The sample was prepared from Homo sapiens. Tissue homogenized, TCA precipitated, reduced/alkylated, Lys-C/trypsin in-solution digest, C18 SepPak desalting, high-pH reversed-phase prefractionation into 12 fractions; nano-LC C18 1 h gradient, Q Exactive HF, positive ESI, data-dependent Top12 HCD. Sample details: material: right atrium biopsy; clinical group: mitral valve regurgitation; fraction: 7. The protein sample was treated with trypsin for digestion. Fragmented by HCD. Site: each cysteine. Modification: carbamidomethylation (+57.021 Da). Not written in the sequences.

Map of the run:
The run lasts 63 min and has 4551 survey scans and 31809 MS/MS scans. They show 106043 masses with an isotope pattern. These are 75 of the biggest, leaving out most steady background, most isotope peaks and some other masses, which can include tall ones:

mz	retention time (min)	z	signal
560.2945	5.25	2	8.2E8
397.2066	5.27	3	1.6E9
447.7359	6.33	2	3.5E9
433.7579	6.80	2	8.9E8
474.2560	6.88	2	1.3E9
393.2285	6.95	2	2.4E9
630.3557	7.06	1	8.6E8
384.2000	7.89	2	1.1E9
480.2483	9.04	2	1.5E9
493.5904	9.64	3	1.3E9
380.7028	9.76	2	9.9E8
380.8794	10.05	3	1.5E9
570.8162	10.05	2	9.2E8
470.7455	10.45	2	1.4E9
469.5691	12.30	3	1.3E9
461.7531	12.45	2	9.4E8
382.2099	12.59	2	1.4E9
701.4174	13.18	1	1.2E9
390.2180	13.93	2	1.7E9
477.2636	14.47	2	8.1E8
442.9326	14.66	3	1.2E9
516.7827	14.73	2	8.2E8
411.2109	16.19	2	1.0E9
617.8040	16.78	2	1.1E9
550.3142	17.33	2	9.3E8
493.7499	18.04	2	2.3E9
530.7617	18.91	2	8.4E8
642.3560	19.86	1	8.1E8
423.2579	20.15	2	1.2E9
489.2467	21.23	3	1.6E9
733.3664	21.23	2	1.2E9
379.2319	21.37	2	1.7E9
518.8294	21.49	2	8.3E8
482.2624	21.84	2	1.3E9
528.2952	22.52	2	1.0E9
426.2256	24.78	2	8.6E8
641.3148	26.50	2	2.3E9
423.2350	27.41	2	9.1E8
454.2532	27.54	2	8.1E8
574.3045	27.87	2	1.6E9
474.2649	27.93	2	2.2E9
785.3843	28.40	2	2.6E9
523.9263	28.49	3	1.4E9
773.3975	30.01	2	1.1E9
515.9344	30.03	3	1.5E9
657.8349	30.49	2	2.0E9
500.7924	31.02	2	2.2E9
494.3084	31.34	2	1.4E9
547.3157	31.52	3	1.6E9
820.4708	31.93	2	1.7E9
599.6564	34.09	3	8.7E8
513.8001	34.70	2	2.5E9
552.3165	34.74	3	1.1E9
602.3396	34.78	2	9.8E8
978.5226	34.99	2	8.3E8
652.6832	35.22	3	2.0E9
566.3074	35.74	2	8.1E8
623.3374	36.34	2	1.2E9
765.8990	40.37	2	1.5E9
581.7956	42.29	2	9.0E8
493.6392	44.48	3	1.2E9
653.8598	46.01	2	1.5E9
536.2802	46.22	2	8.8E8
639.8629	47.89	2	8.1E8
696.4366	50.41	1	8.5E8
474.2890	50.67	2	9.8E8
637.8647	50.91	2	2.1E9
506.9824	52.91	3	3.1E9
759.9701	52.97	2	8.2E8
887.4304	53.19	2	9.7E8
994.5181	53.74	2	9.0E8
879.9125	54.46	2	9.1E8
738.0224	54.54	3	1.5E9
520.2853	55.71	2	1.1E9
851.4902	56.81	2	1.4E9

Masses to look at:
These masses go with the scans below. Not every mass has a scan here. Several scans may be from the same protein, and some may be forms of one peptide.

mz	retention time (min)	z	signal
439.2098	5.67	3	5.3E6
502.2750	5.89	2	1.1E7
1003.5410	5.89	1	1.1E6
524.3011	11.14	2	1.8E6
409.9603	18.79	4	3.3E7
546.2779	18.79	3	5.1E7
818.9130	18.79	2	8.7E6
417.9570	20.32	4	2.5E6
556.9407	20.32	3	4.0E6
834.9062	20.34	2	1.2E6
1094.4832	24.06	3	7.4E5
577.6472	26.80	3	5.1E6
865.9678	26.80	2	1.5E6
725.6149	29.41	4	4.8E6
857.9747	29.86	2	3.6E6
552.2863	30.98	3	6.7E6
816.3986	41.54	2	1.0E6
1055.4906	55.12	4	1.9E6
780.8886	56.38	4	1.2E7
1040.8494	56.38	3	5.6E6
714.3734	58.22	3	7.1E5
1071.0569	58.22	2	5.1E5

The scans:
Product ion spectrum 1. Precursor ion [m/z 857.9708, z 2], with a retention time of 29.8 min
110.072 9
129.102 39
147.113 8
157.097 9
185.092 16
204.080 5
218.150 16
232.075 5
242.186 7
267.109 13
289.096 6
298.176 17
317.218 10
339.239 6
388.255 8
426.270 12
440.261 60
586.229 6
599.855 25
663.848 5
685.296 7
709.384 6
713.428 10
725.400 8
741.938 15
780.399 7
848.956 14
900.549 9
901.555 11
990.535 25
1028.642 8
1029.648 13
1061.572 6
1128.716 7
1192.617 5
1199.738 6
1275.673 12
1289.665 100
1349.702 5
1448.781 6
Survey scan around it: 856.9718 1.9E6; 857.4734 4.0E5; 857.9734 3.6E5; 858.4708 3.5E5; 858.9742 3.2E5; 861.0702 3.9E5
Ranked matches:
  SPLKPMAPIPQDPAPR: very strong
Ions assigned:
157.097: a2
185.092: b2
242.186: internal-LK
298.176: b3
339.239: internal-PLK
426.270: b4
440.261: y4
709.384: y13++
725.400: b7
780.399: y7
848.956: precursor-H2O++
990.535: y9
1061.572: y10
1192.617: y11
1275.673: b12
1289.665: y12

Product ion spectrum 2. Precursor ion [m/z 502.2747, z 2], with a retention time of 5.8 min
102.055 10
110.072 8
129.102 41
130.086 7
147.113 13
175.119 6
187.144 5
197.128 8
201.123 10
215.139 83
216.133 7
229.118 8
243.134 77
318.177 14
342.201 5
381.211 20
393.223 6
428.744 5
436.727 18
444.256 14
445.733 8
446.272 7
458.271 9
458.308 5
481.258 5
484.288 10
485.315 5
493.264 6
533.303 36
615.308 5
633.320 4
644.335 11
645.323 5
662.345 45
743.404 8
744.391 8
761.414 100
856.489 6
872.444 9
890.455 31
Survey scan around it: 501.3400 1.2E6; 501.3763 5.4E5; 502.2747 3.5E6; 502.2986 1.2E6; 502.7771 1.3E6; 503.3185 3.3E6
Ranked matches:
  LEVESKGNK: very strong
Ions assigned:
102.055: immonium E
129.102: y1-H2O
130.086: y1-NH3
147.113: y1
201.123: internal-EV-CO
215.139: a2
216.133: internal-SK
229.118: internal-EV
243.134: b2
318.177: y3
342.201: b3
381.211: y7++
436.727: y8-H2O++
445.733: y8++
446.272: y4
493.264: precursor-H2O++
533.303: y5
644.335: y6-H2O
645.323: y6-NH3
662.345: y6
744.391: y7-NH3
761.414: y7
872.444: y8-H2O
890.455: y8

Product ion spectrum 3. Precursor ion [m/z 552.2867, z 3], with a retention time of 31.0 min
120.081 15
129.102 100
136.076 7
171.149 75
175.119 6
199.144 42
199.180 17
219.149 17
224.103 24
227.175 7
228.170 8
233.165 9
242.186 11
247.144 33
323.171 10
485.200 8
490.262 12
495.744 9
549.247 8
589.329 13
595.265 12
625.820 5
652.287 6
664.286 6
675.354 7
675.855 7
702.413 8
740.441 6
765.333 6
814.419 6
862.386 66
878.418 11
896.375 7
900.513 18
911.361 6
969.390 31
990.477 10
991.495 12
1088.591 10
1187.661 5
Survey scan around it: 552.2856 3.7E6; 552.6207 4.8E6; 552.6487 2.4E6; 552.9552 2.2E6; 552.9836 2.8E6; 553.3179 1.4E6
Ranked matches:
  VVVFIKP[Oxidation]TCPYCR: weak
Ions assigned:
120.081: immonium F
136.076: immonium Y
171.149: a2
175.119: y1
199.144: b2
485.200: y7++
549.247: y8++
595.265: y4
969.390: y7

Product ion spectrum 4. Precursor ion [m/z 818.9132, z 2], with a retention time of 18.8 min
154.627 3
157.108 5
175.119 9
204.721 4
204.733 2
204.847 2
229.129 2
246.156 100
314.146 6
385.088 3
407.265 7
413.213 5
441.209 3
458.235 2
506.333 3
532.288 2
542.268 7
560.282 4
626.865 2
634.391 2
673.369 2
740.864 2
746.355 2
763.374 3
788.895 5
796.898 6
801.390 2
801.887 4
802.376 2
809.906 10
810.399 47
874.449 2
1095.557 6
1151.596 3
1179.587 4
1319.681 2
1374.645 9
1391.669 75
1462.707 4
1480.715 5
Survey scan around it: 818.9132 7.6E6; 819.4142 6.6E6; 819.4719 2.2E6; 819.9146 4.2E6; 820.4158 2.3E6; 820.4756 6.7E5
Ranked matches:
  RQQEGFKGTFPDAR: very strong
Ions assigned:
157.108: y1-H2O
175.119: y1
229.129: y2-NH3
246.156: y2
441.209: y4-NH3
458.235: y4
542.268: b4
740.864: y13++
746.355: b6
763.374: y7
809.906: precursor-H2O++
810.399: precursor-NH3++
874.449: b7
1095.557: y10
1151.596: a10
1179.587: b10
1374.645: b12-NH3
1391.669: b12
1462.707: b13
1480.715: y13

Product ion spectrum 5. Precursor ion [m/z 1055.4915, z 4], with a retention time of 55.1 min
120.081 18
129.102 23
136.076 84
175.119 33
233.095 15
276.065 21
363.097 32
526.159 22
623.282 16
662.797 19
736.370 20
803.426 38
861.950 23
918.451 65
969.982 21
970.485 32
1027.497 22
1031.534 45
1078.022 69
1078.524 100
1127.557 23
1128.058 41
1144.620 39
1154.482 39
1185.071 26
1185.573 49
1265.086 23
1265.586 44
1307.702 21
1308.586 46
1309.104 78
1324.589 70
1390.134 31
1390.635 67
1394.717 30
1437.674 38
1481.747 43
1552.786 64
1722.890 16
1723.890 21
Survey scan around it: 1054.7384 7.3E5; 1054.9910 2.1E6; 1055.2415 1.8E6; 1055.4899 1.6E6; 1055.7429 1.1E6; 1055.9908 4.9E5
Ranked matches:
  MTFKDLGMDDLGIYSCDVTDTDGIASSYLIDEEELKR with an M+3 precursor: very strong
Ions assigned:
120.081: immonium F
136.076: immonium Y
175.119: y1
233.095: b2
276.065: internal-CD
363.097: internal-SCD
526.159: internal-YSCD
623.282: b5
662.797: b12++
736.370: b6
803.426: y6
861.950: y15++
918.451: y7
969.982: y17++
970.485: y17++ 13C
1027.497: y18++
1031.534: y8
1078.022: y19++
1078.524: y19++ 13C
1127.557: y20++
1128.058: y20++ 13C
1144.620: y9
1154.482: b10
1185.071: y21++
1185.573: y21++ 13C
1265.086: y22++
1265.586: y22++ 13C
1324.589: b12
1390.134: y24++
1390.635: y24++ 13C
1394.717: y11
1437.674: b13
1481.747: y12
1552.786: y13
1722.890: y15
1723.890: y15 13C

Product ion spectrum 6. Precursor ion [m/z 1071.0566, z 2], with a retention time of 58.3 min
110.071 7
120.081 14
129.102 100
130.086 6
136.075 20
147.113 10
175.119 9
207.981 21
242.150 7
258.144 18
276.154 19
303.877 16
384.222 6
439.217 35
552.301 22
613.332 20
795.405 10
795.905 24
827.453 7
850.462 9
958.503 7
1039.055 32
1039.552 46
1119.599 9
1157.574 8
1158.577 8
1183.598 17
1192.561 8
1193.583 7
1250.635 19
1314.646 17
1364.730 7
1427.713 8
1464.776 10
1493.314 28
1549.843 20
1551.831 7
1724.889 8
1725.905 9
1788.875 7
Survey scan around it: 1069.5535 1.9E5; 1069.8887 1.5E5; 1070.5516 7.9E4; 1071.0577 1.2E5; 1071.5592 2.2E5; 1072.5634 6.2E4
Ranked matches:
  [Gln->pyro-Glu]-QIKPYTLMSM[Oxidation]VANLLYEK: very strong
Ions assigned:
129.102: y1-H2O
130.086: y1-NH3
136.075: immonium Y
147.113: y1
258.144: y2-H2O
276.154: y2
439.217: y3
552.301: y4
613.332: b5
795.405: b14++
850.462: y7
958.503: b8
1039.055: precursor-CH4SO++
1039.552: precursor-CH4SO++ 13C
1119.599: y10-CH4SO
1183.598: y10
1192.561: b10
1250.635: y11-CH4SO
1314.646: y11
1427.713: y12
1464.776: y13-CH4SO
1724.889: y15-CH4SO
1725.905: y15-CH4SO 13C
1788.875: y15

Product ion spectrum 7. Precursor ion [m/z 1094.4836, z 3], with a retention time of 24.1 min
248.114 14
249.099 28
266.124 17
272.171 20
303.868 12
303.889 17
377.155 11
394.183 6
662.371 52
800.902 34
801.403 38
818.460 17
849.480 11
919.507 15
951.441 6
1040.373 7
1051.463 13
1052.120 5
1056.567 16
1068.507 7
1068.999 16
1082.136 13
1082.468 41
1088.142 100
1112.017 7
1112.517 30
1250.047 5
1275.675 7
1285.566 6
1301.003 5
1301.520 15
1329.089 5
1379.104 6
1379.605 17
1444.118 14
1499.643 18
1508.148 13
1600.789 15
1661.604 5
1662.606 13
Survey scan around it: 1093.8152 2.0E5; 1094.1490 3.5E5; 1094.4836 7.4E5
Ranked matches:
  QHQETSACDSPHGEDGPGDFAHTGVPGHVPR with an M+2 precursor: strong
Ions assigned:
248.114: b2-H2O
249.099: b2-NH3
266.124: b2
272.171: y2
377.155: b3-NH3
394.183: b3
662.371: y6
800.902: y16++
801.403: y16++ 13C
818.460: y8
919.507: y9
951.441: y19++
1040.373: b9-NH3
1056.567: y10
1068.507: y21++
1088.142: precursor-NH3+++
1112.017: y22++
1112.517: y22++ 13C
1379.104: y27++
1379.605: y27++ 13C
1600.789: y16
1662.606: b15-NH3

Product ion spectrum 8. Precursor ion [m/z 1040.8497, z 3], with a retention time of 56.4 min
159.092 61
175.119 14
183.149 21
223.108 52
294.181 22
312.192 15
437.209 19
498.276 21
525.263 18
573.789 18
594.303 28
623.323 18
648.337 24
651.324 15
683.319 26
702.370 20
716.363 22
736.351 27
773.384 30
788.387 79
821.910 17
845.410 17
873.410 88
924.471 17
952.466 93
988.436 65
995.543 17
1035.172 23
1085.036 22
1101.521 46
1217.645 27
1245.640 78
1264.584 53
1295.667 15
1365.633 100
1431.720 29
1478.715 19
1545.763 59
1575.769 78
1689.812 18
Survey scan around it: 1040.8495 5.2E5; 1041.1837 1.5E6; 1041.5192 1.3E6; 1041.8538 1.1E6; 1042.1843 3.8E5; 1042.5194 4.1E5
Ranked matches:
  SYPFRGPFPPVWNPITYLDHNNFWR: very strong
Ions assigned:
159.092: immonium W
175.119: y1
223.108: a2
294.181: internal-PPV
312.192: internal-PIT
437.209: y6++
525.263: b9++
573.789: b10++
594.303: internal-PPVWN
623.323: b11++
651.324: b5
683.319: y10++
702.370: internal-PFRGPF
716.363: b12++
736.351: y5
773.384: b13++
788.387: y12++
821.910: b14++
845.410: y13++
873.410: y6
924.471: a8
952.466: b8
988.436: y7
1035.172: precursor-NH3+++
1085.036: y17++
1101.521: y8
1217.645: a11
1245.640: b11
1264.584: y9
1365.633: y10
1431.720: b12
1478.715: y11
1545.763: b13
1575.769: y12
1689.812: y13

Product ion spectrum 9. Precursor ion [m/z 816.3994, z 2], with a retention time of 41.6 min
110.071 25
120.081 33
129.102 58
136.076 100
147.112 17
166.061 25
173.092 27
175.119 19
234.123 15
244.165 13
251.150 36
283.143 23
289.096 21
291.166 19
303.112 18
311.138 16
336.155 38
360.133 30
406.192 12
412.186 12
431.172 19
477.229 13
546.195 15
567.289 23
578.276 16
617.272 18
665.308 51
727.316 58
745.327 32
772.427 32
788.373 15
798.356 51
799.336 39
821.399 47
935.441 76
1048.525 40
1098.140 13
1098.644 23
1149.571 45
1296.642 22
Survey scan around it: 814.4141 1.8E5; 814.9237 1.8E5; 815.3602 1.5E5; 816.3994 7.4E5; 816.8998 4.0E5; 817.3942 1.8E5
Ranked matches:
  TAYFTINGVSTADSGK: very strong
Ions assigned:
120.081: immonium F
129.102: y1-H2O
136.076: immonium Y
147.112: y1
173.092: b2
283.143: internal-YF-CO
291.166: y3
311.138: internal-YF
336.155: b3
406.192: y4
412.186: internal-YFT
477.229: y5
578.276: y6
665.308: y7
821.399: y9
935.441: y10
1048.525: y11
1149.571: y12
1296.642: y13

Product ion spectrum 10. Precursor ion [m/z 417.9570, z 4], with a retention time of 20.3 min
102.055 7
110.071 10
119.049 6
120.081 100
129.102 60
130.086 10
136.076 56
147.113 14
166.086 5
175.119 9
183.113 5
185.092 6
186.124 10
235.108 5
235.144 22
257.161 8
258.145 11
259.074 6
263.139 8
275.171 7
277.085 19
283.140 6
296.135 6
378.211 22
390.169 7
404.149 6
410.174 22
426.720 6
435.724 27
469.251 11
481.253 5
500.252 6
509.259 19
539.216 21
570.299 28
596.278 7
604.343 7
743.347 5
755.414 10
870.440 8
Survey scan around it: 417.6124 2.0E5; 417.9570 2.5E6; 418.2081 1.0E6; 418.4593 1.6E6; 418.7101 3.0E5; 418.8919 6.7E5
Ranked matches:
  YVM[Oxidation]ELFDGKTGHQK: very strong
Ions assigned:
102.055: immonium E
110.071: immonium H
120.081: immonium F
129.102: y1-H2O
130.086: y1-NH3
136.076: immonium Y
147.113: y1
186.124: internal-GK
235.144: a2
257.161: y2-H2O
258.145: y2-NH3
259.074: internal-M[Oxidation]E-H2O
263.139: b2
275.171: y2
277.085: internal-M[Oxidation]E
296.135: internal-TGH
378.211: y7++
390.169: internal-M[Oxidation]EL
410.174: b3
426.720: y8-H2O++
435.724: y8++
469.251: y4
500.252: y9-H2O++
509.259: y9++
539.216: b4
570.299: y5
755.414: y7
870.440: y8

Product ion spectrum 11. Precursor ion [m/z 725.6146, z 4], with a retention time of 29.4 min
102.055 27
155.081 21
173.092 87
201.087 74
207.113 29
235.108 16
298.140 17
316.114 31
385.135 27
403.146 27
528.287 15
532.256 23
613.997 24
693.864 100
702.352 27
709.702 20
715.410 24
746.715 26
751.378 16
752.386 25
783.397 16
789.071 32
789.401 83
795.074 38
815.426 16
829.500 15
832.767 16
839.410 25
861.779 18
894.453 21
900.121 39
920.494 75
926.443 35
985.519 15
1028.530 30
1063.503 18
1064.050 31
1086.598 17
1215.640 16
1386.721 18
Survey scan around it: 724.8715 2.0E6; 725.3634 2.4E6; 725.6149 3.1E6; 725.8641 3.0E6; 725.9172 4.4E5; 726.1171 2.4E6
Ranked matches:
  AEDSIQQASEPLKDPLLHSHSSPAGQR with an M+1 precursor: very strong
Ions assigned:
102.055: immonium E
173.092: a2
201.087: b2
316.114: b3
385.135: b4-H2O
403.146: b4
528.287: y5
532.256: y10++
613.997: y17+++
693.864: y13++
702.352: y7
709.702: y20+++
751.378: y14++
752.386: y21+++
795.074: y22+++
815.426: y15++
832.767: y23+++
839.410: y8
861.779: y24+++
900.121: y25+++
920.494: y17++
926.443: y9
1028.530: y19++
1063.503: y10
1064.050: y20++
1386.721: y13

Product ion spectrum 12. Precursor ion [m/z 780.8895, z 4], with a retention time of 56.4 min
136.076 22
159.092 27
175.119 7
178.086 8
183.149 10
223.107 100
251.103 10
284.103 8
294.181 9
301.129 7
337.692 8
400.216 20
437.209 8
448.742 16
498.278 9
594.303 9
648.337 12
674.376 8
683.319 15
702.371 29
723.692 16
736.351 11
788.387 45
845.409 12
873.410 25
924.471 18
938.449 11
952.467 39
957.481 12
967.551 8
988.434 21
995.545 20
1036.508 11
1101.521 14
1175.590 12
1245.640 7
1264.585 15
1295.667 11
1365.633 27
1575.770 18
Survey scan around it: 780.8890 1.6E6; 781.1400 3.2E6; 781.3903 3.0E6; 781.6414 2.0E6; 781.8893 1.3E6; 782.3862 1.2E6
The same neutral mass as scan 8, in a different charge state and at about the same time. Shared peaks include scan 8's y7, y8, y9, y10, y10++, y12, y12++ and y13++.
Ranked matches:
  SYPFRGPFPPVWNPITYLDHNNFWR: very strong
Ions assigned:
136.076: immonium Y
159.092: immonium W
175.119: y1
223.107: a2
251.103: b2
294.181: internal-PPV
301.129: internal-WN
437.209: y6++
594.303: internal-PPVWN
683.319: y10++
702.371: internal-PFRGPF
723.692: y17+++
736.351: y5
788.387: y12++
845.409: y13++
873.410: y6
924.471: a8
938.449: y14++
952.467: b8
957.481: y23+++
988.434: y7
1036.508: y16++
1101.521: y8
1245.640: b11
1264.585: y9
1365.633: y10
1575.770: y12

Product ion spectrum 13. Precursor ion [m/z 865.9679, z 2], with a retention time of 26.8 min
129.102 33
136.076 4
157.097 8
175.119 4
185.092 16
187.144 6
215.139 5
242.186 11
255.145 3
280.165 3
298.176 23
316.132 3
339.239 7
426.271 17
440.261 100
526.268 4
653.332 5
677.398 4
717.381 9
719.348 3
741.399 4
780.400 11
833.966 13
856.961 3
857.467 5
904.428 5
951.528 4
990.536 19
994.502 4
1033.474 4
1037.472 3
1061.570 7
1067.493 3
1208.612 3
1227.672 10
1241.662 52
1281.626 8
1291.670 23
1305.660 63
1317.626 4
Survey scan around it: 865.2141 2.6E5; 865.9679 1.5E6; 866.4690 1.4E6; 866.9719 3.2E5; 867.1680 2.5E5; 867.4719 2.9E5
Compared with scan 1, the neutral mass is about 15.99 Da heavier. The peaks in common include that scan's b2, b3, b4, y4, y7, y9 and y10. Moved by the same mass, divided by the ion's charge: scan 1's b7 to 741.399, b12 to 1291.670, y11 to 1208.612, y12 to 1305.660, y13++ to 717.381.
Ranked matches:
  SPLKPM[Oxidation]APIPQDPAPR: very strong
Ions assigned:
157.097: a2
175.119: y1
185.092: b2
242.186: internal-LK
255.145: y2-NH3
280.165: b3-H2O
298.176: b3
316.132: internal-PM[Oxidation]A
339.239: internal-PLK
426.271: b4
440.261: y4
526.268: internal-PM[Oxidation]API
653.332: y12++
677.398: b7-CH4SO
717.381: y13++
741.399: b7
780.400: y7
833.966: precursor-CH4SO++
856.961: precursor-H2O++
857.467: precursor-H2O++ 13C
951.528: b9
990.536: y9
1061.570: y10
1208.612: y11
1227.672: b12-CH4SO
1241.662: y12-CH4SO
1291.670: b12
1305.660: y12

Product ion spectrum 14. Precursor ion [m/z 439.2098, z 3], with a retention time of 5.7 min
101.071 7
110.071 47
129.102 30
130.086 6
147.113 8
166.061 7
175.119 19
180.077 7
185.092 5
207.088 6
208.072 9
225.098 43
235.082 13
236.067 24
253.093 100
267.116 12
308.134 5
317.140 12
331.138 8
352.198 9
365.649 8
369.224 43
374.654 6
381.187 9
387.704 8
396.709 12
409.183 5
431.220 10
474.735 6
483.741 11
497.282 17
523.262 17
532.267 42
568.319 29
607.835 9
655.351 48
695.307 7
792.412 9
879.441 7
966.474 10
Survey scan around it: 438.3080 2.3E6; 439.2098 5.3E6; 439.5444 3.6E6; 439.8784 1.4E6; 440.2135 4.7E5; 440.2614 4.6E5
Ranked matches:
  DHPSSHSAQPPR: very strong
Ions assigned:
101.071: immonium Q
110.071: immonium H
175.119: y1
185.092: internal-PS
225.098: a2
235.082: b2-H2O
253.093: b2
331.138: b6++
352.198: y3-NH3
365.649: b7-H2O++
369.224: y3
374.654: b7++
387.704: y7-H2O++
396.709: y7++
409.183: internal-HPSS
431.220: y8-H2O++
474.735: y9-H2O++
483.741: y9++
497.282: y4
523.262: y10-H2O++
532.267: y10++
568.319: y5
655.351: y6
792.412: y7
879.441: y8
966.474: y9

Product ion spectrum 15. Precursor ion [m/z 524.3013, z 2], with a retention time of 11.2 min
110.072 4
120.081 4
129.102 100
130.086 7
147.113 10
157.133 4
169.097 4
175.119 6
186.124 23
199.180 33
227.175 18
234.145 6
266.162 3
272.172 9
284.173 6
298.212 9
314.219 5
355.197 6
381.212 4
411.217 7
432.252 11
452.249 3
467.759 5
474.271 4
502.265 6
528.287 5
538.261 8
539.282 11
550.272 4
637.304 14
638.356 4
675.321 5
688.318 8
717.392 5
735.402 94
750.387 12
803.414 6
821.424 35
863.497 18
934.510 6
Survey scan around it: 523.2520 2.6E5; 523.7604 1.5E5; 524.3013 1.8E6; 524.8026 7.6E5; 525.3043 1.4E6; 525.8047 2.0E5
Ranked matches:
  LLALSHEHK: very strong
Ions assigned:
110.072: immonium H
129.102: y1-H2O
130.086: y1-NH3
147.113: y1
199.180: a2
227.175: b2
266.162: y2-H2O
284.173: y2
298.212: b3
411.217: y7++
467.759: y8++
550.272: y4
637.304: y5
750.387: y6
803.414: y7-H2O
821.424: y7
934.510: y8

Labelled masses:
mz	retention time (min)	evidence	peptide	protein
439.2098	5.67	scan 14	DHPSSHSAQPPR	TACC2
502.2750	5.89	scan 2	LEVESKGNK	MYOM1
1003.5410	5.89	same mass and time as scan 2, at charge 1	LEVESKGNK	MYOM1
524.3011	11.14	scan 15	LLALSHEHK	MYOM1
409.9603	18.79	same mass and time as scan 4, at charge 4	RQQEGFKGTFPDAR	NONO
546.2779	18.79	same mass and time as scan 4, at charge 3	RQQEGFKGTFPDAR	NONO
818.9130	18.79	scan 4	RQQEGFKGTFPDAR	NONO
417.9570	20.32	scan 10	YVM[Oxidation]ELFDGKTGHQK	MYOM1
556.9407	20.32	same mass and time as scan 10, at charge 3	YVM[Oxidation]ELFDGKTGHQK	MYOM1
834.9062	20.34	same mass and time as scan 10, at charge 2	YVM[Oxidation]ELFDGKTGHQK	MYOM1
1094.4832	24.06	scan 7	QHQETSACDSPHGEDGPGDFAHTGVPGHVPR with an M+2 precursor	TACC2
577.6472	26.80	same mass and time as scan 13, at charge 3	SPLKPM[Oxidation]APIPQDPAPR	TACC2
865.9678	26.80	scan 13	SPLKPM[Oxidation]APIPQDPAPR	TACC2
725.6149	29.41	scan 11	AEDSIQQASEPLKDPLLHSHSSPAGQR with an M+1 precursor	XIRP1
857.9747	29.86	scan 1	SPLKPMAPIPQDPAPR	TACC2
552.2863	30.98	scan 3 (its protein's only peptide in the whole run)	VVVFIKP[Oxidation]TCPYCR (only a guess)	GLRX, if the peptide is right (rests on one peptide)
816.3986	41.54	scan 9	TAYFTINGVSTADSGK	MYOM1
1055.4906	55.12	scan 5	MTFKDLGMDDLGIYSCDVTDTDGIASSYLIDEEELKR with an M+3 precursor	MYOM1
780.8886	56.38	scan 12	SYPFRGPFPPVWNPITYLDHNNFWR	MAOB
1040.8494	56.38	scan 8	SYPFRGPFPPVWNPITYLDHNNFWR	MAOB
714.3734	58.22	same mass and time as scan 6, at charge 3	[Gln->pyro-Glu]-QIKPYTLMSM[Oxidation]VANLLYEK	PSMB3
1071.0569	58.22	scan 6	[Gln->pyro-Glu]-QIKPYTLMSM[Oxidation]VANLLYEK	PSMB3

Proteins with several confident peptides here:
- Scans 1, 7, 13 and 14: 3 peptides of Transforming acidic coiled-coil-containing protein 2 (TACC2, O95359). These scans cover residues 269-284, 626-637 and 1599-1629 of its 2948 residues.
- Scans 2, 5, 9, 10 and 15: 5 peptides of Myomesin-1 (MYOM1, P52179). These scans cover residues 1184-1192, 1195-1240, 1529-1542 and 1628-1643 of its 1685 residues.